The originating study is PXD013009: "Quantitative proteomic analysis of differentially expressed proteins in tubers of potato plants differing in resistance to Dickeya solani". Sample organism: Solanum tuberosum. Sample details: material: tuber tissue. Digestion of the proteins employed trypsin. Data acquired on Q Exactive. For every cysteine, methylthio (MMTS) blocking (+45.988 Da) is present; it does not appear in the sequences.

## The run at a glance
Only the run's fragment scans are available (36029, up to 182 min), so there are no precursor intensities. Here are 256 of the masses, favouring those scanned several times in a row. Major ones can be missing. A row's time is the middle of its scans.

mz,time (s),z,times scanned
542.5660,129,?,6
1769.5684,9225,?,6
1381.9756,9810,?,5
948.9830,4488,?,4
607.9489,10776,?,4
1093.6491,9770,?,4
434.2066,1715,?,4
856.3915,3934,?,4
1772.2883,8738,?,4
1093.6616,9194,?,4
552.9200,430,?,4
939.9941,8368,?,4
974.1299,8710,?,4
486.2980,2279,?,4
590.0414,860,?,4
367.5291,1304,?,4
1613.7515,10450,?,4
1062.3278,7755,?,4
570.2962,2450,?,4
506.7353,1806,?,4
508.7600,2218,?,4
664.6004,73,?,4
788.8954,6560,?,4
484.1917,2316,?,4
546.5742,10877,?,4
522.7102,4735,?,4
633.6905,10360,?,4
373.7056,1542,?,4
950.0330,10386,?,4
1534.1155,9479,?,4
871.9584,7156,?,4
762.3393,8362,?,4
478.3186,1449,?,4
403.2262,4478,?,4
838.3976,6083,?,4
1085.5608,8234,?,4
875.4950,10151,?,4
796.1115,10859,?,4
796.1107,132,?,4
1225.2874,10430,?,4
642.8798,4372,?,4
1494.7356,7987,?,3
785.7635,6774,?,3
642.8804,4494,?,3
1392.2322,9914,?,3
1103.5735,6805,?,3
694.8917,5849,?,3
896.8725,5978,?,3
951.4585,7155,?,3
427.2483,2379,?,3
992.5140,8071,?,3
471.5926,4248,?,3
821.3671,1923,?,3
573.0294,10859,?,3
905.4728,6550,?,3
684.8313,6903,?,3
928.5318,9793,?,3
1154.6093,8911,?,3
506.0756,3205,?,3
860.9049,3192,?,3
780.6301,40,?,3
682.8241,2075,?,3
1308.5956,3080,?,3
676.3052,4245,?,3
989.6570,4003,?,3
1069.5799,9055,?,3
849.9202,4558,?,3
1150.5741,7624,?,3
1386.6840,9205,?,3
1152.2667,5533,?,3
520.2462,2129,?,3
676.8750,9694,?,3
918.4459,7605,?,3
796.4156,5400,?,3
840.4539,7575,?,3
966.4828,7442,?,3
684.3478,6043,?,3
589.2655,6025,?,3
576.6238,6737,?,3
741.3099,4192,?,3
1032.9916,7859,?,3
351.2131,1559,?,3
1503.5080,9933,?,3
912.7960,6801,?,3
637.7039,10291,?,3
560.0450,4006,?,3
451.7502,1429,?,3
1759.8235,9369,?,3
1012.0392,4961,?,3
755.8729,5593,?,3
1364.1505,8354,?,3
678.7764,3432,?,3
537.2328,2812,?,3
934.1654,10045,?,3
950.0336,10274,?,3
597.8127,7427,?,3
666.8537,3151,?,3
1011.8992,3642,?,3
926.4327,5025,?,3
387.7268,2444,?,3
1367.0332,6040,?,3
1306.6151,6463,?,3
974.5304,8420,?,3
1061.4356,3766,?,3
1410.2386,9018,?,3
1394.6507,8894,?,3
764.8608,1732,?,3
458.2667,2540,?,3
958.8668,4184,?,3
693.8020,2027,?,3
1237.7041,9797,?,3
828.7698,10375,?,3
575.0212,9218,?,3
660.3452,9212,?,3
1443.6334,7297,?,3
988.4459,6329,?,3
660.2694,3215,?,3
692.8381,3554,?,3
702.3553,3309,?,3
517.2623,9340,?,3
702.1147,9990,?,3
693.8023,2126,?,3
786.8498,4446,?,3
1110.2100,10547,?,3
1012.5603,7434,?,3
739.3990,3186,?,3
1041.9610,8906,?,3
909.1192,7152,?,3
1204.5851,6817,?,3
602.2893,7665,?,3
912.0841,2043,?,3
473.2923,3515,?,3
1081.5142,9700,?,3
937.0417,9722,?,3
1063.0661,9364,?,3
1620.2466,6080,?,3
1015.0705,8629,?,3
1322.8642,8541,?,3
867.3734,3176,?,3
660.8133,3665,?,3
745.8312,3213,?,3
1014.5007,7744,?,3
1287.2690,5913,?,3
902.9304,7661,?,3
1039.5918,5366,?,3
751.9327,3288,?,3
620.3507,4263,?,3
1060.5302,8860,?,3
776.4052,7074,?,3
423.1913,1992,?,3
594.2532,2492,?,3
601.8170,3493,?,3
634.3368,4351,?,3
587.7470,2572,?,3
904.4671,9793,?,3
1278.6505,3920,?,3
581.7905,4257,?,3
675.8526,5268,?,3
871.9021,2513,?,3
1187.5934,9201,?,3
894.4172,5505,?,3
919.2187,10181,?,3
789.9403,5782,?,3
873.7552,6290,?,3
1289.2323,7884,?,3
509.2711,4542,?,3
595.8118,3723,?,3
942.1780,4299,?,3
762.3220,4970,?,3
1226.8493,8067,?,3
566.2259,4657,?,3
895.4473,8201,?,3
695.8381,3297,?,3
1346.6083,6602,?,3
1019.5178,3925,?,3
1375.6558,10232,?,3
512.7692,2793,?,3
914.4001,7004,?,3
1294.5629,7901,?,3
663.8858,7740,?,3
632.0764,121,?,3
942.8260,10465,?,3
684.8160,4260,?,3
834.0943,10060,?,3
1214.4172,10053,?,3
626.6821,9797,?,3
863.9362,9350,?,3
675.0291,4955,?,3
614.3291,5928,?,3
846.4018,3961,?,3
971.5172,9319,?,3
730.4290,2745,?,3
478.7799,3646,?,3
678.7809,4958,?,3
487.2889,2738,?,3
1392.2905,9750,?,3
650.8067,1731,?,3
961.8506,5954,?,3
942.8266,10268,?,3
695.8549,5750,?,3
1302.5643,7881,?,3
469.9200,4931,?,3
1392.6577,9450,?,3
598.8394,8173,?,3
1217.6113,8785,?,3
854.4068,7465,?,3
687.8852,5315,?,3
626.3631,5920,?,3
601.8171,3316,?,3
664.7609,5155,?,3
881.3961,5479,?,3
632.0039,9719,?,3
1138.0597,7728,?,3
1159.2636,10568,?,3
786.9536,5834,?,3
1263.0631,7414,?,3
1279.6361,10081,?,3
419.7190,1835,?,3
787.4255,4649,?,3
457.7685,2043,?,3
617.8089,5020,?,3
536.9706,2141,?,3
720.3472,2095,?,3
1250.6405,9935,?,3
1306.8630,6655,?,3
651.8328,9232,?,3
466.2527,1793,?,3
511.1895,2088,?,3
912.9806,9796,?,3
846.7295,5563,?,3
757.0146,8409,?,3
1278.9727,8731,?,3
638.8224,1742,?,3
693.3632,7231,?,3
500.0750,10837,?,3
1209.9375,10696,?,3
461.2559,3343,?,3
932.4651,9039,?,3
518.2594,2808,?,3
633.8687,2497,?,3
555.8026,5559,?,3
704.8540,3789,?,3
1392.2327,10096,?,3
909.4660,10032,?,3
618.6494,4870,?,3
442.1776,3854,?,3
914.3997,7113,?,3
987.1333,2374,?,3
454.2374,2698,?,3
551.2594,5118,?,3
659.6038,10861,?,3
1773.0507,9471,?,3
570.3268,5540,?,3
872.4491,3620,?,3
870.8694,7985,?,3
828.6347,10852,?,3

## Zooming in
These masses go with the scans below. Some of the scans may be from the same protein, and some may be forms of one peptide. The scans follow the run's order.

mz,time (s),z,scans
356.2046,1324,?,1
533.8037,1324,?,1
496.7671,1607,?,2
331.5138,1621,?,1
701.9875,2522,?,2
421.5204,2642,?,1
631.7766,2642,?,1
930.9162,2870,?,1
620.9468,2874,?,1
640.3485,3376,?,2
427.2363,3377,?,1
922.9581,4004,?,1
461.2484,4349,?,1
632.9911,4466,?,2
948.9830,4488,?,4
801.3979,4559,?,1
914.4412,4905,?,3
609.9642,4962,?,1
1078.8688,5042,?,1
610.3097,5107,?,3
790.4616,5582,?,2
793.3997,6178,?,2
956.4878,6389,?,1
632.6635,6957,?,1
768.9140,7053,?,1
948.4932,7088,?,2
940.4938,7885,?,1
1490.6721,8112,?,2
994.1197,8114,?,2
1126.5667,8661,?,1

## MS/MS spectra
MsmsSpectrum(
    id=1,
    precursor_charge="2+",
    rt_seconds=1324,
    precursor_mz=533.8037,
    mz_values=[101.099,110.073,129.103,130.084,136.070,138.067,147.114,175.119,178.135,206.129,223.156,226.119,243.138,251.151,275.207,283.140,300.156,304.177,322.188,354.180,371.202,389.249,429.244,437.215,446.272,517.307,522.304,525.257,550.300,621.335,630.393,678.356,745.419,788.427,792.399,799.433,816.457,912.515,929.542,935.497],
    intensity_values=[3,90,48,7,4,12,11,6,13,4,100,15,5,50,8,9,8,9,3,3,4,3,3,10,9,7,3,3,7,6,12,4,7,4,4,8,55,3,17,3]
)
Suggested sequence: HIADLAGNKK
P(correct): 99%
Protein: phosphopyruvate hydratase (KY290_038217, A0ABQ7TXS6)
Peaks accounted for:
m/z 110.073: H immonium
m/z 129.103: y1-H2O
m/z 147.114: y1
m/z 223.156: a2
m/z 251.151: b2
m/z 275.207: y2
m/z 300.156: internal IAD
m/z 304.177: b3-H2O
m/z 322.188: b3
m/z 371.202: internal AGNK
m/z 389.249: y3
m/z 429.244: y4-NH3
m/z 437.215: b4
m/z 446.272: y4
m/z 517.307: y5
m/z 522.304: a5
m/z 550.300: b5
m/z 621.335: b6
m/z 630.393: y6
m/z 678.356: b7
m/z 745.419: y7
m/z 792.399: b8
m/z 799.433: y8-NH3
m/z 816.457: y8
m/z 912.515: y9-NH3
m/z 929.542: y9

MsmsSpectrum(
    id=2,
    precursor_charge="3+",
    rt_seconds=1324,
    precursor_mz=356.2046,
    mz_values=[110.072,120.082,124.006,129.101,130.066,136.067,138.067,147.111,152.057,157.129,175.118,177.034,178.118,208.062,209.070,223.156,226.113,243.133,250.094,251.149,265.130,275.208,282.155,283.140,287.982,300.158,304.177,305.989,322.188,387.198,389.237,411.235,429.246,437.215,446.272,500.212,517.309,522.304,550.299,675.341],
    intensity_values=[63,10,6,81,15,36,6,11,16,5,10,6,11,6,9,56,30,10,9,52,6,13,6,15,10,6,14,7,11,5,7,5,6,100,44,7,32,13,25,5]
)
The same neutral mass as scan 1, at another charge and at about the same time. The peaks in common include scan 1's b2, b3, b4, b5, y1, y2, y4 and y5.
Suggested sequence: HIADLAGNKK
P(correct): 99%
Protein: phosphopyruvate hydratase (KY290_038217, A0ABQ7TXS6)
Peaks accounted for:
m/z 110.072: H immonium
m/z 129.101: y1-H2O
m/z 147.111: y1
m/z 223.156: a2
m/z 251.149: b2
m/z 275.208: y2
m/z 300.158: internal IAD
m/z 304.177: b3-H2O
m/z 322.188: b3
m/z 429.246: y4-NH3
m/z 437.215: b4
m/z 446.272: y4
m/z 517.309: y5
m/z 522.304: a5
m/z 550.299: b5

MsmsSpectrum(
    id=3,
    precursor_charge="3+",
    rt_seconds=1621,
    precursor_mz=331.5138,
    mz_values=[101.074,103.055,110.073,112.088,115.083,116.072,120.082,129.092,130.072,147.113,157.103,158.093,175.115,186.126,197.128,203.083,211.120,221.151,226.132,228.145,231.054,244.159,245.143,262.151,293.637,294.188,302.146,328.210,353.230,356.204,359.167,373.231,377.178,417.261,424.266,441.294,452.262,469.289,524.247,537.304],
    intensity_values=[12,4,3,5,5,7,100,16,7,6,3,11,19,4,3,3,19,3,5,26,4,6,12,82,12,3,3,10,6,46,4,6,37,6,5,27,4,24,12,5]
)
Suggested sequence: ARQIFDSR
P(correct): 99%
Protein: phosphopyruvate hydratase (KY290_038217, A0ABQ7TXS6)
Peaks accounted for:
m/z 112.088: R-NH3 immonium
m/z 120.082: F immonium
m/z 158.093: y1-NH3
m/z 211.120: b2-NH3
m/z 228.145: b2
m/z 262.151: y2
m/z 328.210: a3
m/z 356.204: b3
m/z 359.167: y3-H2O
m/z 377.178: y3
m/z 441.294: a4
m/z 452.262: b4-NH3
m/z 469.289: b4
m/z 524.247: y4

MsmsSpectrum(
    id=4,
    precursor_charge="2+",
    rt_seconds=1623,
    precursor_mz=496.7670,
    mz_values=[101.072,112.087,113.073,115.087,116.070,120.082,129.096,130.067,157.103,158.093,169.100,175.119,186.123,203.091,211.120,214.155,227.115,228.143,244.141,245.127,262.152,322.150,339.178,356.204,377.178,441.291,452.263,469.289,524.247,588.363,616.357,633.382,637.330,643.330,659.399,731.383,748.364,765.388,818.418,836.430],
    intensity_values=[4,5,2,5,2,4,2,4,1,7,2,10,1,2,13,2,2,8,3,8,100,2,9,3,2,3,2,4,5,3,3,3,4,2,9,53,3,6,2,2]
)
The same neutral mass as scan 3, at another charge and at about the same time. Shared peaks include that scan's b2, b3, b4, y2, y3 and y4.
Suggested sequence: ARQIFDSR
P(correct): 99%
Protein: phosphopyruvate hydratase (KY290_038217, A0ABQ7TXS6)
Peaks accounted for:
m/z 101.072: Q immonium
m/z 112.087: R-NH3 immonium
m/z 120.082: F immonium
m/z 158.093: y1-NH3
m/z 175.119: y1
m/z 211.120: b2-NH3
m/z 228.143: b2
m/z 244.141: y2-H2O
m/z 245.127: y2-NH3
m/z 262.152: y2
m/z 339.178: b3-NH3
m/z 356.204: b3
m/z 377.178: y3
m/z 441.291: a4
m/z 452.263: b4-NH3
m/z 469.289: b4
m/z 524.247: y4
m/z 588.363: a5
m/z 616.357: b5
m/z 637.330: y5
m/z 731.383: b6
m/z 748.364: y6-NH3
m/z 765.388: y6
m/z 818.418: b7

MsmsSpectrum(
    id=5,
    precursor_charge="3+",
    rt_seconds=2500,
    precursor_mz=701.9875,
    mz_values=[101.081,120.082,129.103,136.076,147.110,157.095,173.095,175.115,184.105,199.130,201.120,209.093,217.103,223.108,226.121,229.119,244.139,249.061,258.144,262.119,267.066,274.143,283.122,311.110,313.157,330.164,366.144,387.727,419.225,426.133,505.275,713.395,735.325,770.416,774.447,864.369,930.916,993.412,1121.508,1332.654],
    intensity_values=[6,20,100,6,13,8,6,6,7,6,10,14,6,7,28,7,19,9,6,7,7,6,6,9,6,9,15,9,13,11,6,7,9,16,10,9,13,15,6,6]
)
Suggested sequence: DKSYDLNFKEESNDGSQK
P(correct): 90%
Protein: phosphopyruvate hydratase (KY290_038217, A0ABQ7TXS6)
Peaks accounted for:
m/z 120.082: F immonium
m/z 129.103: y1-H2O
m/z 136.076: Y immonium
m/z 226.121: b2-H2O
m/z 258.144: y2-NH3
m/z 419.225: y4
m/z 735.325: y7
m/z 864.369: y8
m/z 930.916: y16^2
m/z 993.412: y9
m/z 1121.508: y10

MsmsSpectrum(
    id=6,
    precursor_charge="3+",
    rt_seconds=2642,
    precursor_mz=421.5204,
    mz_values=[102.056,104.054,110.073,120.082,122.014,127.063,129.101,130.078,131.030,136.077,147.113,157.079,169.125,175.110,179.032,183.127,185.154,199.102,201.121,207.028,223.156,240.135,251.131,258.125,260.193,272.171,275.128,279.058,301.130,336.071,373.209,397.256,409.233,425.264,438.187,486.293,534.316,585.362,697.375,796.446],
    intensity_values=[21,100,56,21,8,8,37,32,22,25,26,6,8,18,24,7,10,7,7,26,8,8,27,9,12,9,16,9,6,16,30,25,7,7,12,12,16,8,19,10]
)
Suggested sequence: MGCEVYHHLK
P(correct): 99%
Protein: phosphopyruvate hydratase (KY290_038217, A0ABQ7TXS6)
Peaks accounted for:
m/z 102.056: E immonium
m/z 104.054: M immonium
m/z 110.073: H immonium
m/z 129.101: y1-H2O
m/z 136.077: Y immonium
m/z 147.113: y1
m/z 260.193: y2
m/z 336.071: internal GCE
m/z 397.256: y3
m/z 438.187: internal YHH
m/z 534.316: y4
m/z 697.375: y5
m/z 796.446: y6

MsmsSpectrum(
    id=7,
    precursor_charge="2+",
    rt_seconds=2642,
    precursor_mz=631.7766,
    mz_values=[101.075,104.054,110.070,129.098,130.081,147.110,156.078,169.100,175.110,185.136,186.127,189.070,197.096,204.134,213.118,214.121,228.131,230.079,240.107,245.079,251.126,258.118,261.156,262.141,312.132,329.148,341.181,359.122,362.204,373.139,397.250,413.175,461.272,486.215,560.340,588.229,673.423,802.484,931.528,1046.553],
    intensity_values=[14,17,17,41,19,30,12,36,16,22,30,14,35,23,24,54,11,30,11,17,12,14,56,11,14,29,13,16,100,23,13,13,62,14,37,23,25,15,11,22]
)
Suggested sequence: MGCEVYHHLK
P(correct): 60%
Protein: phosphopyruvate hydratase (KY290_038217, A0ABQ7TXS6), if the peptide is right
Peaks accounted for:
m/z 104.054: M immonium
m/z 110.070: H immonium
m/z 189.070: b2
m/z 397.250: y3

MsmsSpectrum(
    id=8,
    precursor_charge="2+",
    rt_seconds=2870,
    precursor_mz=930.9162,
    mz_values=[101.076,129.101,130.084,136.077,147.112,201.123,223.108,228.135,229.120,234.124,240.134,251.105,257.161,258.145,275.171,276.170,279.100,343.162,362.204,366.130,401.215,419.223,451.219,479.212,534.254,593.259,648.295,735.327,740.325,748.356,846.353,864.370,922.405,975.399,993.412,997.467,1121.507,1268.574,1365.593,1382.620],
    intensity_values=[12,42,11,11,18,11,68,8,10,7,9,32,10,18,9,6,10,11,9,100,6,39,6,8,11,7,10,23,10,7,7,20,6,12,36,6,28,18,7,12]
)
Relative to scan 5, the neutral mass is about 243.12 Da lighter. The peaks in common include that scan's y4, y7, y8, y9 and y10.
Suggested sequence: SYDLNFKEESNDGSQK
P(correct): 99%
Protein: phosphopyruvate hydratase (KY290_038217, A0ABQ7TXS6)
Peaks accounted for:
m/z 129.101: y1-H2O
m/z 130.084: y1-NH3
m/z 136.077: Y immonium
m/z 147.112: y1
m/z 201.123: internal DL-CO
m/z 223.108: a2
m/z 228.135: internal LN
m/z 229.120: internal DL
m/z 251.105: b2
m/z 257.161: y2-H2O
m/z 258.145: y2-NH3
m/z 275.171: y2
m/z 276.170: internal FK
m/z 279.100: internal YD
m/z 343.162: internal DLN
m/z 362.204: y3
m/z 366.130: b3
m/z 401.215: y4-H2O
m/z 419.223: y4
m/z 451.219: a4
m/z 479.212: b4
m/z 534.254: y5
m/z 593.259: b5
m/z 648.295: y6
m/z 735.327: y7
m/z 740.325: b6
m/z 748.356: y13^2
m/z 846.353: y8-H2O
m/z 864.370: y8
m/z 922.405: prec-NH3^2
m/z 975.399: y9-H2O
m/z 993.412: y9
m/z 997.467: b8
m/z 1121.507: y10
m/z 1268.574: y11
m/z 1365.593: y12-NH3
m/z 1382.620: y12

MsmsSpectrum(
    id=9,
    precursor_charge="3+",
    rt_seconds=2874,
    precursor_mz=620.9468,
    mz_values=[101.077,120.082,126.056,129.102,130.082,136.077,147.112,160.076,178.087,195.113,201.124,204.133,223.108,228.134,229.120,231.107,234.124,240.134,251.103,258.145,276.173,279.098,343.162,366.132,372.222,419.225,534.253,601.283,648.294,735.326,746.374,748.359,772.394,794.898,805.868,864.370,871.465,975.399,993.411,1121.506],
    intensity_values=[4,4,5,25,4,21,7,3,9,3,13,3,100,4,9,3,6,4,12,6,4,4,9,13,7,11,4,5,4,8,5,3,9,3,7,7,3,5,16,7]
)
The same neutral mass as scan 8, in a different charge state and at about the same time. Recurring here: scan 8's y4, y5, y6, y7, y8, y9, y10 and y13^2.
Suggested sequence: SYDLNFKEESNDGSQK
P(correct): 99%
Protein: phosphopyruvate hydratase (KY290_038217, A0ABQ7TXS6)
Peaks accounted for:
m/z 120.082: F immonium
m/z 129.102: y1-H2O
m/z 136.077: Y immonium
m/z 147.112: y1
m/z 201.124: internal DL-CO
m/z 223.108: a2
m/z 228.134: internal LN
m/z 229.120: internal DL
m/z 251.103: b2
m/z 258.145: y2-NH3
m/z 276.173: internal FK
m/z 279.098: internal YD
m/z 343.162: internal DLN
m/z 366.132: b3
m/z 419.225: y4
m/z 534.253: y5
m/z 648.294: y6
m/z 735.326: y7
m/z 748.359: y13^2
m/z 805.868: y14^2
m/z 864.370: y8
m/z 975.399: y9-H2O
m/z 993.411: y9
m/z 1121.506: y10

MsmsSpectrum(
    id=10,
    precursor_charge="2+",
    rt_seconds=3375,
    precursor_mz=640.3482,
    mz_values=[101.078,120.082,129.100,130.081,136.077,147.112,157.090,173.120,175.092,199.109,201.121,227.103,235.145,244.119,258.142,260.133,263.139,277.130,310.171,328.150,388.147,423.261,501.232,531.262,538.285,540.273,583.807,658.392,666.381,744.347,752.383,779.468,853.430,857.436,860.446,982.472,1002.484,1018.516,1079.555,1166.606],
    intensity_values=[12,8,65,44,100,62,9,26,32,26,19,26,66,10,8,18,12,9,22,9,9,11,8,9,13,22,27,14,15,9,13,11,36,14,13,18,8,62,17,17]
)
Suggested sequence: ISGDQLKDLYK
P(correct): 99%
Protein: phosphopyruvate hydratase (KY290_038217, A0ABQ7TXS6)
Peaks accounted for:
m/z 129.100: y1-H2O
m/z 136.077: Y immonium
m/z 147.112: y1
m/z 201.121: b2
m/z 258.142: b3
m/z 310.171: y2
m/z 388.147: internal SGDQ
m/z 423.261: y3
m/z 501.232: b5
m/z 538.285: y4
m/z 583.807: y10^2
m/z 666.381: y5
m/z 779.468: y6
m/z 857.436: b8
m/z 1079.555: y9
m/z 1166.606: y10

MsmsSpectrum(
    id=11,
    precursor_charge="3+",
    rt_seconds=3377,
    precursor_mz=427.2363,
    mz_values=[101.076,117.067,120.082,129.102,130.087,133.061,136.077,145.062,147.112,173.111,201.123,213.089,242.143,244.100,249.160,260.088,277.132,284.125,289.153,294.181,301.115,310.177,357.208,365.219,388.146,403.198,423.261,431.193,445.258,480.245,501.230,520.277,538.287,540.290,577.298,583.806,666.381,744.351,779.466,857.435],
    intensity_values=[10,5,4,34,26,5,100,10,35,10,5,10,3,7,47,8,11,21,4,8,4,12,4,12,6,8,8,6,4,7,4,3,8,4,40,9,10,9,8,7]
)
The same neutral mass as scan 10, at another charge and at about the same time. Recurring here: scan 10's b8, y1, y2, y3, y4, y5, y6 and y10^2.
Suggested sequence: ISGDQLKDLYK
P(correct): 99%
Protein: phosphopyruvate hydratase (KY290_038217, A0ABQ7TXS6)
Peaks accounted for:
m/z 117.067: internal SG-CO
m/z 129.102: y1-H2O
m/z 130.087: y1-NH3
m/z 136.077: Y immonium
m/z 145.062: internal SG
m/z 147.112: y1
m/z 201.123: b2
m/z 260.088: internal SGD
m/z 301.115: internal GDQ
m/z 310.177: y2
m/z 388.146: internal SGDQ
m/z 423.261: y3
m/z 445.258: y7-H2O^2
m/z 501.230: b5
m/z 520.277: y4-H2O
m/z 538.287: y4
m/z 540.290: y9^2
m/z 583.806: y10^2
m/z 666.381: y5
m/z 779.466: y6
m/z 857.435: b8

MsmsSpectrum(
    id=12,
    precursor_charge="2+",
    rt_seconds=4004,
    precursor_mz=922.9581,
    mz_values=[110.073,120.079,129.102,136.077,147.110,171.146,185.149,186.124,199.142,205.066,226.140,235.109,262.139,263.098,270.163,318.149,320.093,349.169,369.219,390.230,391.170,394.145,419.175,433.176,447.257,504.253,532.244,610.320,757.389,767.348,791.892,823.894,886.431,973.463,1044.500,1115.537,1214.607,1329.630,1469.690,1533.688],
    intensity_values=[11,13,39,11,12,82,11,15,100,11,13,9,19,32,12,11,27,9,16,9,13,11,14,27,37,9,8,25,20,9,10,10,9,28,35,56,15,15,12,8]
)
Suggested sequence: VVIGM(ox)DVAASEFYGKDK
P(correct): 99%
Protein: phosphopyruvate hydratase (KY290_038217, A0ABQ7TXS6)
Peaks accounted for:
m/z 120.079: F immonium
m/z 129.102: y1-H2O
m/z 136.077: Y immonium
m/z 186.124: internal GK
m/z 199.142: b2
m/z 205.066: internal GM(ox)
m/z 262.139: y2
m/z 318.149: internal IGM(ox)
m/z 320.093: internal GM(ox)D
m/z 433.176: internal IGM(ox)D
m/z 447.257: y4
m/z 610.320: y5
m/z 757.389: y6
m/z 767.348: y14^2
m/z 791.892: y15-CH4SO^2
m/z 823.894: y15^2
m/z 886.431: y7
m/z 973.463: y8
m/z 1044.500: y9
m/z 1115.537: y10
m/z 1214.607: y11
m/z 1329.630: y12
m/z 1469.690: y14-CH4SO
m/z 1533.688: y14

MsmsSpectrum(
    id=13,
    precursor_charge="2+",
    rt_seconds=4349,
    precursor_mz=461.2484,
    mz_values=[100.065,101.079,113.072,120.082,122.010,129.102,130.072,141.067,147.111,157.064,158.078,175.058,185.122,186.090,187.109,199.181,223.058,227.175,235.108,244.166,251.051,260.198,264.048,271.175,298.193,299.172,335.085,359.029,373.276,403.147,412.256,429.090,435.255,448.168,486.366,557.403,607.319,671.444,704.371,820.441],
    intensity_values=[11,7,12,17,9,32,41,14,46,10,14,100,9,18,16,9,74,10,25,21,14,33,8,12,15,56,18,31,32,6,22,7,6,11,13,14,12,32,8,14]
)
Suggested sequence: TCNALLLK
P(correct): 99%
Protein: phosphopyruvate hydratase (KY290_038217, A0ABQ7TXS6)
Peaks accounted for:
m/z 129.102: y1-H2O
m/z 147.111: y1
m/z 223.058: a2
m/z 251.051: b2
m/z 260.198: y2
m/z 299.172: internal NAL
m/z 335.085: internal CNA
m/z 373.276: y3
m/z 412.256: internal NALL
m/z 448.168: internal CNAL
m/z 486.366: y4
m/z 557.403: y5
m/z 671.444: y6
m/z 820.441: y7

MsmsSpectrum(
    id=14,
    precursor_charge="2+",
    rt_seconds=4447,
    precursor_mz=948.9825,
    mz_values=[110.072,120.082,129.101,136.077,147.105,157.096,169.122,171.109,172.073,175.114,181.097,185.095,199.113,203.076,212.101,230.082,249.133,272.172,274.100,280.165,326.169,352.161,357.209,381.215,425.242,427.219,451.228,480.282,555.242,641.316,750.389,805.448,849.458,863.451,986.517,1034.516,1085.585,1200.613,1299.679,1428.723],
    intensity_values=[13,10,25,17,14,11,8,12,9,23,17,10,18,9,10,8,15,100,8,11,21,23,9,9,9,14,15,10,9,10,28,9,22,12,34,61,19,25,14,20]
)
Suggested sequence: GNPTVEVDVHVSNGVFAR
P(correct): 90%
Protein: phosphopyruvate hydratase (KY290_038217, A0ABQ7TXS6)
Peaks accounted for:
m/z 110.072: H immonium
m/z 120.082: F immonium
m/z 172.073: b2
m/z 352.161: b4-H2O
m/z 427.219: internal PTVE
m/z 451.228: b5-H2O
m/z 641.316: internal PTVEVD
m/z 750.389: y7
m/z 849.458: y8
m/z 863.451: y16^2
m/z 986.517: y9
m/z 1085.585: y10
m/z 1200.613: y11
m/z 1299.679: y12
m/z 1428.723: y13

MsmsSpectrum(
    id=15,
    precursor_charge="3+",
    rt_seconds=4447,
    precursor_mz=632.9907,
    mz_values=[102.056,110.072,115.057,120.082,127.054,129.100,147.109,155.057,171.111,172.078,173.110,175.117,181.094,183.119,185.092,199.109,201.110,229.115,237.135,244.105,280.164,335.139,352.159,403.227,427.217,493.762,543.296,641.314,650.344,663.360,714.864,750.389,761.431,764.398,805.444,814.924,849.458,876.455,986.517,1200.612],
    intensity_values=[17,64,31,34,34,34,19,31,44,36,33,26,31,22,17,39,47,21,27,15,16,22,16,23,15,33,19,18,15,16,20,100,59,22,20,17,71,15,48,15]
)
Same neutral mass as scan 14, at another charge and at about the same time. Recurring here: that scan's y7, y8, y9 and y11.
Suggested sequence: GNPTVEVDVHVSNGVFAR
P(correct): 99%
Protein: phosphopyruvate hydratase (KY290_038217, A0ABQ7TXS6)
Peaks accounted for:
m/z 102.056: E immonium
m/z 110.072: H immonium
m/z 120.082: F immonium
m/z 171.111: internal PT-CO
m/z 175.117: y1
m/z 199.109: internal PT
m/z 237.135: internal VH
m/z 352.159: b4-H2O
m/z 427.217: internal PTVE
m/z 493.762: y9^2
m/z 543.296: y10^2
m/z 641.314: internal PTVEVD
m/z 650.344: y12^2
m/z 663.360: y6
m/z 714.864: y13^2
m/z 750.389: y7
m/z 764.398: y14^2
m/z 814.924: y15^2
m/z 849.458: y8
m/z 986.517: y9
m/z 1200.612: y11

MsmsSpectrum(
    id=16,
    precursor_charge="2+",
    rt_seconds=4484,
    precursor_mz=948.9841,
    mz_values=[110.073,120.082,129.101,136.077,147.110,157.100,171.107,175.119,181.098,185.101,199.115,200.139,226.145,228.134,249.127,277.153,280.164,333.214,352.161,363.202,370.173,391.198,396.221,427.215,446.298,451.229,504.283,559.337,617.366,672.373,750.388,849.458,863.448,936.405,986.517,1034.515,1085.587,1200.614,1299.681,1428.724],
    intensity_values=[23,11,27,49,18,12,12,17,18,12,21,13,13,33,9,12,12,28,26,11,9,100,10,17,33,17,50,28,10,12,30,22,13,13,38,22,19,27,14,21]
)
The same precursor as scan 14. Shared peaks include scan 14's y7, y8, y9, y10, y11, y12, y13 and y16^2.
Suggested sequence: GNPTVEVDVHVSNGVFAR
P(correct): 99%
Protein: phosphopyruvate hydratase (KY290_038217, A0ABQ7TXS6)
Peaks accounted for:
m/z 110.073: H immonium
m/z 120.082: F immonium
m/z 175.119: y1
m/z 352.161: b4-H2O
m/z 370.173: b4
m/z 451.229: b5-H2O
m/z 750.388: y7
m/z 849.458: y8
m/z 863.448: y16^2
m/z 986.517: y9
m/z 1085.587: y10
m/z 1200.614: y11
m/z 1299.681: y12
m/z 1428.724: y13

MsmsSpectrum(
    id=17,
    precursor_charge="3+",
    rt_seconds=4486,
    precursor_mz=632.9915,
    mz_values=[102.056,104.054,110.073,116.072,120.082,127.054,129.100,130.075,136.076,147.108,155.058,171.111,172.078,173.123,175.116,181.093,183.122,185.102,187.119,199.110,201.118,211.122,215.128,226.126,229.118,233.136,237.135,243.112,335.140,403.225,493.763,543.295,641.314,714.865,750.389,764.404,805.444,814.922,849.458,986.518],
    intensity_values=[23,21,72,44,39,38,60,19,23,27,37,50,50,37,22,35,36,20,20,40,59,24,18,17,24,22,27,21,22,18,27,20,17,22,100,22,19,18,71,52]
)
Same neutral mass as scan 16, in a different charge state and at about the same time. Recurring here: scan 16's y1, y7, y8 and y9.
Suggested sequence: GNPTVEVDVHVSNGVFAR
P(correct): 90%
Protein: phosphopyruvate hydratase (KY290_038217, A0ABQ7TXS6)
Peaks accounted for:
m/z 102.056: E immonium
m/z 110.073: H immonium
m/z 120.082: F immonium
m/z 175.116: y1
m/z 493.763: y9^2
m/z 543.295: y10^2
m/z 641.314: internal PTVEVD
m/z 714.865: y13^2
m/z 750.389: y7
m/z 764.404: y14^2
m/z 814.922: y15^2
m/z 849.458: y8
m/z 986.518: y9

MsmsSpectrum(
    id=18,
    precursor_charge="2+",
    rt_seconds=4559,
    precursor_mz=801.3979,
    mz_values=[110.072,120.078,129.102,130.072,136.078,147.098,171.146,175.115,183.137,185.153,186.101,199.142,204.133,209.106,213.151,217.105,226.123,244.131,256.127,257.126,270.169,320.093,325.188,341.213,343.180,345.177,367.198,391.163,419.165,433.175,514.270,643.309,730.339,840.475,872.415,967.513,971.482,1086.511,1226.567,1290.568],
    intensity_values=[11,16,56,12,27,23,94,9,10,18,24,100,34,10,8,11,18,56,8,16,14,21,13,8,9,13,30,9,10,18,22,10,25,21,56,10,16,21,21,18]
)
Against scan 12, the neutral mass is about 243.12 Da lighter. Shared peaks include that scan's b2. Shifted by that mass: scan 12's y4 to 204.133 (y2 here), y5 to 367.198 (y3 here), y6 to 514.270 (y4 here), y7 to 643.309 (y5 here), y8 to 730.339 (y6 here).
Suggested sequence: VVIGM(ox)DVAASEFYGK
P(correct): 99%
Protein: phosphopyruvate hydratase (KY290_038217, A0ABQ7TXS6)
Peaks accounted for:
m/z 129.102: y1-H2O
m/z 136.078: Y immonium
m/z 199.142: b2
m/z 204.133: y2
m/z 320.093: internal GM(ox)D
m/z 367.198: y3
m/z 433.175: internal IGM(ox)D
m/z 514.270: y4
m/z 643.309: y5
m/z 730.339: y6
m/z 872.415: y8
m/z 971.482: y9
m/z 1086.511: y10
m/z 1226.567: y12-CH4SO
m/z 1290.568: y12

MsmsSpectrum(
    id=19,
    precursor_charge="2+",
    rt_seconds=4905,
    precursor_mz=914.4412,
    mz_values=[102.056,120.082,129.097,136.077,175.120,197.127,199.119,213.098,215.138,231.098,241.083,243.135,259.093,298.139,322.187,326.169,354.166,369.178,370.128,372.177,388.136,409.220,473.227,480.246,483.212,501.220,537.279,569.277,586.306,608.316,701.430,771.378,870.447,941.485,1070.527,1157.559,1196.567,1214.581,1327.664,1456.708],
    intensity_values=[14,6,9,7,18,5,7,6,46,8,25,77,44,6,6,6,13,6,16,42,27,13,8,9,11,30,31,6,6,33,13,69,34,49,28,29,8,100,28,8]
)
Suggested sequence: IEEELGSEAVYAGASFR
P(correct): 99%
Protein: phosphopyruvate hydratase (KY290_038217, A0ABQ7TXS6)
Peaks accounted for:
m/z 102.056: E immonium
m/z 120.082: F immonium
m/z 136.077: Y immonium
m/z 175.120: y1
m/z 215.138: a2
m/z 231.098: internal EE-CO
m/z 241.083: internal EE-H2O
m/z 243.135: b2
m/z 259.093: internal EE
m/z 322.187: y2
m/z 354.166: b3-H2O
m/z 370.128: internal EEE-H2O
m/z 372.177: b3
m/z 388.136: internal EEE
m/z 409.220: y3
m/z 473.227: a4
m/z 483.212: b4-H2O
m/z 501.220: b4
m/z 537.279: y5
m/z 608.316: y6
m/z 771.378: y7
m/z 870.447: y8
m/z 941.485: y9
m/z 1070.527: y10
m/z 1157.559: y11
m/z 1196.567: y12-H2O
m/z 1214.581: y12
m/z 1327.664: y13
m/z 1456.708: y14

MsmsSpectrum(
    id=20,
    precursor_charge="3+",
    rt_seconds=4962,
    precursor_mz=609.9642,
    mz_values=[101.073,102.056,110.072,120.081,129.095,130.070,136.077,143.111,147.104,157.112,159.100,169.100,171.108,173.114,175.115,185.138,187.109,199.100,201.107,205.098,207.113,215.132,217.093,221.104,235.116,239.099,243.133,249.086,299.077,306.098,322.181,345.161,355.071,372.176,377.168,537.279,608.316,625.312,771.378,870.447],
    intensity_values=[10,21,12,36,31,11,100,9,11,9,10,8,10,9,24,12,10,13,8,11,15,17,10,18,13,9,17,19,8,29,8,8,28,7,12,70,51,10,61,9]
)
The same neutral mass as scan 19, at another charge. Recurring here: scan 19's b2, b3, y5, y6, y7 and y8.
Suggested sequence: IEEELGSEAVYAGASFR
P(correct): 90%
Protein: phosphopyruvate hydratase (KY290_038217, A0ABQ7TXS6)
Peaks accounted for:
m/z 102.056: E immonium
m/z 120.081: F immonium
m/z 136.077: Y immonium
m/z 243.133: b2
m/z 372.176: b3
m/z 537.279: y5
m/z 608.316: y6
m/z 771.378: y7
m/z 870.447: y8

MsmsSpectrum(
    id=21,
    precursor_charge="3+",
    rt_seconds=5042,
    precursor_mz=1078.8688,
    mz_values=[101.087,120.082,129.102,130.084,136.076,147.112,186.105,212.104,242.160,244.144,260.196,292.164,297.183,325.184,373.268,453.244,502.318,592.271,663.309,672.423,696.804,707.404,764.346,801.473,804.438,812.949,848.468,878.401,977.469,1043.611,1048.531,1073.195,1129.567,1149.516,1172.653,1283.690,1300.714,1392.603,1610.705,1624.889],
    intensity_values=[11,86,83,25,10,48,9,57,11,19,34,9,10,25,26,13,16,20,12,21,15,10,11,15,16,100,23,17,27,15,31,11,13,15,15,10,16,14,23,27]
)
Suggested sequence: KYGQDATNVGDEGGFAPNIQENKEGLELLK
P(correct): 99%
Protein: phosphopyruvate hydratase (KY290_038217, A0ABQ7TXS6)
Peaks accounted for:
m/z 120.082: F immonium
m/z 129.102: y1-H2O
m/z 130.084: y1-NH3
m/z 136.076: Y immonium
m/z 147.112: y1
m/z 212.104: internal PN
m/z 260.196: y2
m/z 292.164: b2
m/z 325.184: internal PNI
m/z 453.244: internal PNIQ
m/z 502.318: y4
m/z 592.271: b5
m/z 663.309: b6
m/z 672.423: y6
m/z 696.804: b14^2
m/z 707.404: y12^2
m/z 801.473: y7
m/z 804.438: y14-NH3^2
m/z 812.949: y14^2
m/z 848.468: y15^2
m/z 878.401: b8
m/z 977.469: b9
m/z 1043.611: y9
m/z 1073.195: prec-NH3^3
m/z 1129.567: y21^2
m/z 1149.516: b11
m/z 1172.653: y10
m/z 1283.690: y11-NH3
m/z 1300.714: y11
m/z 1392.603: b14
m/z 1610.705: b16
m/z 1624.889: y14

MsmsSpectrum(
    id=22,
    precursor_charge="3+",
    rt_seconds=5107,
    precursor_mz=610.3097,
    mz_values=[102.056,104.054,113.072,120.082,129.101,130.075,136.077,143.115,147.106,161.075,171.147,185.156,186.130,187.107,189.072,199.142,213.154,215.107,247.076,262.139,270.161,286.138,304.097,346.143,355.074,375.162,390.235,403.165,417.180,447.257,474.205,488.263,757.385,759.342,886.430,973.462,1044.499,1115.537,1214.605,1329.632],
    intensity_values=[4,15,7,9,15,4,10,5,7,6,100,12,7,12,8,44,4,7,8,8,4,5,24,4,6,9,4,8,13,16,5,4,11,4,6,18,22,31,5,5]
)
Relative to scan 12, the neutral mass is about 15.99 Da lighter. Recurring here: scan 12's y4, y6, y7, y8, y9, y10, y11 and y12.
Suggested sequence: VVIGMDVAASEFYGKDK
P(correct): 99%
Protein: phosphopyruvate hydratase (KY290_038217, A0ABQ7TXS6)
Peaks accounted for:
m/z 102.056: E immonium
m/z 104.054: M immonium
m/z 120.082: F immonium
m/z 129.101: y1-H2O
m/z 136.077: Y immonium
m/z 171.147: a2
m/z 187.107: y3-NH3^2
m/z 199.142: b2
m/z 247.076: internal MD
m/z 262.139: y2
m/z 286.138: internal DVA
m/z 304.097: internal GMD
m/z 346.143: internal MDV
m/z 390.235: y3
m/z 403.165: internal GMDV
m/z 417.180: internal IGMD
m/z 447.257: y4
m/z 757.385: y6
m/z 886.430: y7
m/z 973.462: y8
m/z 1044.499: y9
m/z 1115.537: y10
m/z 1214.605: y11
m/z 1329.632: y12

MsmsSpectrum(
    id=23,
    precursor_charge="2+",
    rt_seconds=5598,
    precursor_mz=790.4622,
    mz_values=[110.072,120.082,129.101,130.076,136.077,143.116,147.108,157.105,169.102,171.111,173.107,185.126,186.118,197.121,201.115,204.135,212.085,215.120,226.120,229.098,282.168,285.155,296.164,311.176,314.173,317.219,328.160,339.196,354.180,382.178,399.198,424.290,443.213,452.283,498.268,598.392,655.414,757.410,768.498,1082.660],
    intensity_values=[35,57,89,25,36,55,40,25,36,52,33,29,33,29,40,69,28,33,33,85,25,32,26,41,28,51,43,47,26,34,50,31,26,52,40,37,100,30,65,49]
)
Suggested sequence: AVNNVNSIIGPALIGK
P(correct): 99%
Protein: phosphopyruvate hydratase (KY290_038217, A0ABQ7TXS6)
Peaks accounted for:
m/z 129.101: y1-H2O
m/z 143.116: a2
m/z 171.111: b2
m/z 204.135: y2
m/z 226.120: internal GPA
m/z 285.155: b3
m/z 317.219: y3
m/z 328.160: internal VNN
m/z 399.198: b4
m/z 498.268: b5
m/z 598.392: y6
m/z 655.414: y7
m/z 768.498: y8
m/z 1082.660: y11

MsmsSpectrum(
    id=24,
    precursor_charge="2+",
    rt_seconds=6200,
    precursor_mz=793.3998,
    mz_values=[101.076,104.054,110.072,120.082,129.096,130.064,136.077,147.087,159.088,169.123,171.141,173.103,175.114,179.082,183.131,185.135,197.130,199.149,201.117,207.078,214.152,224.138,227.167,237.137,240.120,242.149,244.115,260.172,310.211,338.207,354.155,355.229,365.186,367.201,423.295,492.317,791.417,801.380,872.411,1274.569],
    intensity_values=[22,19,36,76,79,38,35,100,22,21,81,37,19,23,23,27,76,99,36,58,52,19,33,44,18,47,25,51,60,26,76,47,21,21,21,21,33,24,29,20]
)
Against scan 18, this peptide measures about 16.00 Da lighter. The peaks in common include scan 18's y3 and y8. Moved by the same mass: scan 18's y12 to 1274.569.
Suggested sequence: VVIGMDVAASEFYGK
P(correct): 90%
Protein: phosphopyruvate hydratase (KY290_038217, A0ABQ7TXS6)
Peaks accounted for:
m/z 104.054: M immonium
m/z 120.082: F immonium
m/z 136.077: Y immonium
m/z 367.201: y3
m/z 801.380: y7
m/z 872.411: y8
m/z 1274.569: y12

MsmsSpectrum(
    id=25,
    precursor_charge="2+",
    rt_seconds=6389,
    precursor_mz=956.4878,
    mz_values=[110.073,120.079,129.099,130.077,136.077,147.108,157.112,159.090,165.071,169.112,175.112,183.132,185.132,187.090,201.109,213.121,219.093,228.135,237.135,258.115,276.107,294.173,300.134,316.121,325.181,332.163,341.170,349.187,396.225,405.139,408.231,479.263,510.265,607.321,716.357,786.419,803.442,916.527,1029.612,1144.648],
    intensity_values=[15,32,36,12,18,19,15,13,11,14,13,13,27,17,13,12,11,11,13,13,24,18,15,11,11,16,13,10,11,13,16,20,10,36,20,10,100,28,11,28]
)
Suggested sequence: LAM(ox)QEFM(ox)ILPVGAANFK
P(correct): 99%
Protein: phosphopyruvate hydratase (KY290_038217, A0ABQ7TXS6)
Peaks accounted for:
m/z 120.079: F immonium
m/z 185.132: b2
m/z 228.135: internal VGA
m/z 332.163: b3
m/z 396.225: b4-CH4SO
m/z 479.263: y4
m/z 510.265: internal PVGAAN
m/z 607.321: y6
m/z 786.419: y8-NH3
m/z 803.442: y8
m/z 916.527: y9
m/z 1029.612: y10

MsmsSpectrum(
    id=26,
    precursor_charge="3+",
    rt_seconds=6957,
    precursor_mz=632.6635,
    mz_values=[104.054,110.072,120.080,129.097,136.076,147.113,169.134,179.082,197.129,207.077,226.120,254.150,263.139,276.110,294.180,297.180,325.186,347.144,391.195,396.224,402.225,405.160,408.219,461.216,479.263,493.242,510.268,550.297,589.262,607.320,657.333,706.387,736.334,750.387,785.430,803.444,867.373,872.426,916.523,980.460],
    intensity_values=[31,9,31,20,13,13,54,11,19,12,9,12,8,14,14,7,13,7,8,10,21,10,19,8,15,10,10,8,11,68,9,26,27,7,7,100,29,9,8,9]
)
Relative to scan 25, the neutral mass is about 15.99 Da lighter. Shared peaks include that scan's y4, y6, y8 and y9.
Suggested sequence: LAM(ox)QEFMILPVGAANFK
P(correct): 98%
Protein: phosphopyruvate hydratase (KY290_038217, A0ABQ7TXS6)
Peaks accounted for:
m/z 104.054: M immonium
m/z 120.080: F immonium
m/z 147.113: y1
m/z 169.134: internal PV-CO
m/z 197.129: internal PV
m/z 254.150: internal PVG
m/z 294.180: y2
m/z 325.186: internal PVGA
m/z 391.195: y3-NH3
m/z 396.224: b4-CH4SO
m/z 402.225: y8^2
m/z 408.219: y3
m/z 479.263: y4
m/z 510.268: internal PVGAAN
m/z 550.297: y5
m/z 589.262: b5
m/z 607.320: y6
m/z 706.387: y7
m/z 736.334: b6
m/z 803.444: y8
m/z 867.373: b7
m/z 916.523: y9
m/z 980.460: b8

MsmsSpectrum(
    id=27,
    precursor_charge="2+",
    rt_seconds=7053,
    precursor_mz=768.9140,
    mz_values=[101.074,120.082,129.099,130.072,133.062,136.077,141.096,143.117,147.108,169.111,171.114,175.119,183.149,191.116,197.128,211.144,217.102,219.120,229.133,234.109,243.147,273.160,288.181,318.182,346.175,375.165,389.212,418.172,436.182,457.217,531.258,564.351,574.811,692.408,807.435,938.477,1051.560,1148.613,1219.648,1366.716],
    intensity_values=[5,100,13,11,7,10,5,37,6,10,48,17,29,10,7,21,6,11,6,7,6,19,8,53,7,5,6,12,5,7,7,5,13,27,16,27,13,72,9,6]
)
Suggested sequence: AVFAPLMDQYILR
P(correct): 99%
Protein: Peptidase M16C associated domain-containing protein (KY290_003201, A0ABQ7WS95)
Peaks accounted for:
m/z 120.082: F immonium
m/z 136.077: Y immonium
m/z 143.117: a2
m/z 171.114: b2
m/z 175.119: y1
m/z 183.149: internal PL-CO
m/z 211.144: internal PL
m/z 318.182: b3
m/z 564.351: y4
m/z 574.811: y9^2
m/z 692.408: y5
m/z 807.435: y6
m/z 938.477: y7
m/z 1051.560: y8
m/z 1148.613: y9
m/z 1219.648: y10
m/z 1366.716: y11

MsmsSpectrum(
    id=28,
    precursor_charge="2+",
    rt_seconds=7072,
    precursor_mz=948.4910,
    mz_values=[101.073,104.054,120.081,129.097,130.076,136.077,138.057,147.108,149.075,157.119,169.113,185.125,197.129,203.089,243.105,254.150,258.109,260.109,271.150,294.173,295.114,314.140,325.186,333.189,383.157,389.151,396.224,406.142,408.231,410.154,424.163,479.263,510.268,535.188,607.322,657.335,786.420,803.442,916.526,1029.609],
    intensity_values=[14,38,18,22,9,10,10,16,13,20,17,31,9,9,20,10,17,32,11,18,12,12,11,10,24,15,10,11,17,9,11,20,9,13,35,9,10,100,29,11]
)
The same neutral mass as scan 26, at another charge, but 2 min later. A modification may sit on another residue here, which would move the fragments between the two sites. Shared peaks include that scan's y4, y6, y8 and y9.
Suggested sequence: LAMQEFM(ox)ILPVGAANFK
P(correct): 75%
Competing matches: LAM(ox)QEFMILPVGAANFK - 10%
Too few site-determining ions to place the modification firmly.
Protein: phosphopyruvate hydratase (KY290_038217, A0ABQ7TXS6)
Peaks accounted for (top candidate):
m/z 104.054: M immonium
m/z 120.081: F immonium
m/z 254.150: internal PVG
m/z 325.186: internal PVGA
m/z 389.151: internal MQE
m/z 396.224: internal PVGAA
m/z 479.263: y4
m/z 510.268: internal PVGAAN
m/z 607.322: y6
m/z 786.420: y8-NH3
m/z 803.442: y8
m/z 916.526: y9
m/z 1029.609: y10

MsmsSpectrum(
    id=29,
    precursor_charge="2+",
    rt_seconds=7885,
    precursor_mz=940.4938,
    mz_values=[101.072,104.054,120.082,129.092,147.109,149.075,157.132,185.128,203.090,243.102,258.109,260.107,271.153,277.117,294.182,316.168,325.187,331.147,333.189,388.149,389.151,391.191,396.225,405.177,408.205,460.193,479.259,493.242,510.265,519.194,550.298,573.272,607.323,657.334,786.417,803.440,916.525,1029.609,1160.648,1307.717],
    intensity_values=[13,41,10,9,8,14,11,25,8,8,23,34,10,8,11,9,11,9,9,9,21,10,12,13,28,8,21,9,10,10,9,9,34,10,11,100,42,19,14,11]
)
Relative to scan 26, this peptide measures about 16.00 Da lighter. Shared peaks include scan 26's y2, y4, y5, y6, y8 and y9. Shifted by that mass: that scan's b5 to 573.272.
Suggested sequence: LAMQEFMILPVGAANFK
P(correct): 99%
Protein: phosphopyruvate hydratase (KY290_038217, A0ABQ7TXS6)
Peaks accounted for:
m/z 101.072: Q immonium
m/z 104.054: M immonium
m/z 120.082: F immonium
m/z 157.132: a2
m/z 185.128: b2
m/z 258.109: internal QE
m/z 260.107: internal MQ
m/z 277.117: internal EF
m/z 294.182: y2
m/z 316.168: b3
m/z 325.187: internal PVGA
m/z 389.151: internal MQE
m/z 396.225: internal PVGAA
m/z 405.177: internal QEF
m/z 479.259: y4
m/z 510.265: internal PVGAAN
m/z 550.298: y5
m/z 573.272: b5
m/z 607.323: y6
m/z 786.417: y8-NH3
m/z 803.440: y8
m/z 916.525: y9
m/z 1029.609: y10
m/z 1160.648: y11
m/z 1307.717: y12

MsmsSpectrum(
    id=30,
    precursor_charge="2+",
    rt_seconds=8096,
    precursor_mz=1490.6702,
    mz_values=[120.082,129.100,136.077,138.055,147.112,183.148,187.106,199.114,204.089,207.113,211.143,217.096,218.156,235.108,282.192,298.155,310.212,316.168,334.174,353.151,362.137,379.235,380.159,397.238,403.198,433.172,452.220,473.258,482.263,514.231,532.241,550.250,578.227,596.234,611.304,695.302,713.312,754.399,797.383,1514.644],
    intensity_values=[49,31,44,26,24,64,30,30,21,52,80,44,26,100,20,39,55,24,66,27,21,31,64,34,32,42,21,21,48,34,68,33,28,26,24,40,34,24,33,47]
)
Suggested sequence: SFVSEYPIVSIEDPFDQDDWETYAK
P(correct): 90%
Protein: phosphopyruvate hydratase (KY290_038217, A0ABQ7TXS6)
Peaks accounted for:
m/z 120.082: F immonium
m/z 136.077: Y immonium
m/z 147.112: y1
m/z 183.148: internal PI-CO
m/z 187.106: internal VS
m/z 207.113: a2
m/z 211.143: internal PI
m/z 217.096: b2-H2O
m/z 235.108: b2
m/z 310.212: internal PIV
m/z 316.168: b3-H2O
m/z 334.174: b3
m/z 403.198: b4-H2O
m/z 482.263: y4
m/z 532.241: b5-H2O
m/z 550.250: b5
m/z 611.304: y5
m/z 695.302: b6-H2O
m/z 713.312: b6
m/z 797.383: y6
m/z 1514.644: y12

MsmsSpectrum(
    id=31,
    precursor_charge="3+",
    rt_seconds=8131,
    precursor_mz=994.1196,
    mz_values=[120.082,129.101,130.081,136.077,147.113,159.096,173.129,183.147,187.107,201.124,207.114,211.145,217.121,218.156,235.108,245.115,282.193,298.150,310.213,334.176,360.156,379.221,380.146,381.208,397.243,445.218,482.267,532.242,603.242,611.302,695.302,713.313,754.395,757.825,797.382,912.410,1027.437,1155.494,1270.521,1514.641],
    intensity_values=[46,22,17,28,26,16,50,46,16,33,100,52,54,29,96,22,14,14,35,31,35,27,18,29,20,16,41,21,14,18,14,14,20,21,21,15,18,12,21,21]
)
The same neutral mass as scan 30, at another charge. The peaks in common include that scan's b2, b3, b6, y1, y5, y6 and y12.
Suggested sequence: SFVSEYPIVSIEDPFDQDDWETYAK
P(correct): 99%
Protein: phosphopyruvate hydratase (KY290_038217, A0ABQ7TXS6)
Peaks accounted for:
m/z 120.082: F immonium
m/z 129.101: y1-H2O
m/z 136.077: Y immonium
m/z 147.113: y1
m/z 183.147: internal PI-CO
m/z 187.107: internal VS
m/z 201.124: y2-NH3
m/z 207.114: a2
m/z 211.145: internal PI
m/z 235.108: b2
m/z 310.213: internal PIV
m/z 334.176: b3
m/z 360.156: internal DPF
m/z 380.146: internal SEY
m/z 397.243: internal PIVS
m/z 532.242: b5-H2O
m/z 603.242: internal PFDQD
m/z 611.302: y5
m/z 695.302: b6-H2O
m/z 713.313: b6
m/z 757.825: y12^2
m/z 797.382: y6
m/z 912.410: y7
m/z 1027.437: y8
m/z 1155.494: y9
m/z 1270.521: y10
m/z 1514.641: y12

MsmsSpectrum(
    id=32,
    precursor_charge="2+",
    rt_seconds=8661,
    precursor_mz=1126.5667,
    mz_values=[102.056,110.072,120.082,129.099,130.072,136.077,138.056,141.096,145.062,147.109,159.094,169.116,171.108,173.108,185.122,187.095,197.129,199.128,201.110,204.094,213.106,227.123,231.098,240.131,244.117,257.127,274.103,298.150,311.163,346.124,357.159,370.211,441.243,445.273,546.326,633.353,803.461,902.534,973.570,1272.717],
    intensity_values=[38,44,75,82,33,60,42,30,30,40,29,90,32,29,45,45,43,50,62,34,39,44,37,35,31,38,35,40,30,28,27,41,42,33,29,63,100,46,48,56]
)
Suggested sequence: SGETEDTFIADLAVGLSTGQIK
P(correct): 90%
Protein: phosphopyruvate hydratase (KY290_038217, A0ABQ7TXS6)
Peaks accounted for:
m/z 102.056: E immonium
m/z 120.082: F immonium
m/z 145.062: b2
m/z 274.103: b3
m/z 346.124: internal TED
m/z 445.273: y4
m/z 546.326: y5
m/z 633.353: y6
m/z 803.461: y8
m/z 902.534: y9
m/z 973.570: y10
m/z 1272.717: y13

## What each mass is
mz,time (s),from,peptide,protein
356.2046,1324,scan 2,HIADLAGNKK,phosphopyruvate hydratase (A0ABQ7TXS6)
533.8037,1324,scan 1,HIADLAGNKK,phosphopyruvate hydratase (A0ABQ7TXS6)
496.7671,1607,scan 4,ARQIFDSR,phosphopyruvate hydratase (A0ABQ7TXS6)
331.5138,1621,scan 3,ARQIFDSR,phosphopyruvate hydratase (A0ABQ7TXS6)
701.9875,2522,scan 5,DKSYDLNFKEESNDGSQK,phosphopyruvate hydratase (A0ABQ7TXS6)
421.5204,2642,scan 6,MGCEVYHHLK,phosphopyruvate hydratase (A0ABQ7TXS6)
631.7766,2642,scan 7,MGCEVYHHLK (uncertain),"phosphopyruvate hydratase (A0ABQ7TXS6), if the peptide is right"
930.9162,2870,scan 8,SYDLNFKEESNDGSQK,phosphopyruvate hydratase (A0ABQ7TXS6)
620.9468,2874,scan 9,SYDLNFKEESNDGSQK,phosphopyruvate hydratase (A0ABQ7TXS6)
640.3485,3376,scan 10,ISGDQLKDLYK,phosphopyruvate hydratase (A0ABQ7TXS6)
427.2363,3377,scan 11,ISGDQLKDLYK,phosphopyruvate hydratase (A0ABQ7TXS6)
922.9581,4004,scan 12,VVIGM(ox)DVAASEFYGKDK,phosphopyruvate hydratase (A0ABQ7TXS6)
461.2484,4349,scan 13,TCNALLLK,phosphopyruvate hydratase (A0ABQ7TXS6)
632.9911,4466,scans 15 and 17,GNPTVEVDVHVSNGVFAR,phosphopyruvate hydratase (A0ABQ7TXS6)
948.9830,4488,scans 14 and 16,GNPTVEVDVHVSNGVFAR,phosphopyruvate hydratase (A0ABQ7TXS6)
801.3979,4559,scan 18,VVIGM(ox)DVAASEFYGK,phosphopyruvate hydratase (A0ABQ7TXS6)
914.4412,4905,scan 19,IEEELGSEAVYAGASFR,phosphopyruvate hydratase (A0ABQ7TXS6)
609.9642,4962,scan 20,IEEELGSEAVYAGASFR,phosphopyruvate hydratase (A0ABQ7TXS6)
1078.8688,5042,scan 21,KYGQDATNVGDEGGFAPNIQENKEGLELLK,phosphopyruvate hydratase (A0ABQ7TXS6)
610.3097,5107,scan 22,VVIGMDVAASEFYGKDK,phosphopyruvate hydratase (A0ABQ7TXS6)
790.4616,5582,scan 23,AVNNVNSIIGPALIGK,phosphopyruvate hydratase (A0ABQ7TXS6)
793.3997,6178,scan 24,VVIGMDVAASEFYGK,phosphopyruvate hydratase (A0ABQ7TXS6)
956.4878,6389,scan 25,LAM(ox)QEFM(ox)ILPVGAANFK,phosphopyruvate hydratase (A0ABQ7TXS6)
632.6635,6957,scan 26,LAM(ox)QEFMILPVGAANFK,phosphopyruvate hydratase (A0ABQ7TXS6)
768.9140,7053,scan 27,AVFAPLMDQYILR,Peptidase M16C associated domain-containing protein (A0ABQ7WS95)
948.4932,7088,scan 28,LAMQEFM(ox)ILPVGAANFK (site uncertain),phosphopyruvate hydratase (A0ABQ7TXS6)
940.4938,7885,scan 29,LAMQEFMILPVGAANFK,phosphopyruvate hydratase (A0ABQ7TXS6)
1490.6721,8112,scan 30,SFVSEYPIVSIEDPFDQDDWETYAK,phosphopyruvate hydratase (A0ABQ7TXS6)
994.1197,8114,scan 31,SFVSEYPIVSIEDPFDQDDWETYAK,phosphopyruvate hydratase (A0ABQ7TXS6)
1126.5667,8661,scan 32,SGETEDTFIADLAVGLSTGQIK,phosphopyruvate hydratase (A0ABQ7TXS6)

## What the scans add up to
- Scans 1, 2, 3, 4, 5, 6, 8, 9, 10, 11, 12, 13, 14, 15, 16, 17, 18, 19, 20, 21, 22, 23, 24, 25, 26, 28, 29, 30, 31 and 32: 16 peptides of phosphopyruvate hydratase (KY290_038217, A0ABQ7TXS6). These scans cover residues 9-34, 66-81, 138-147, 168-184, 189-198, 204-233, 245-313, 345-352, 382-403 and 422-438 of its 444 residues. Scan 7 may belong here too.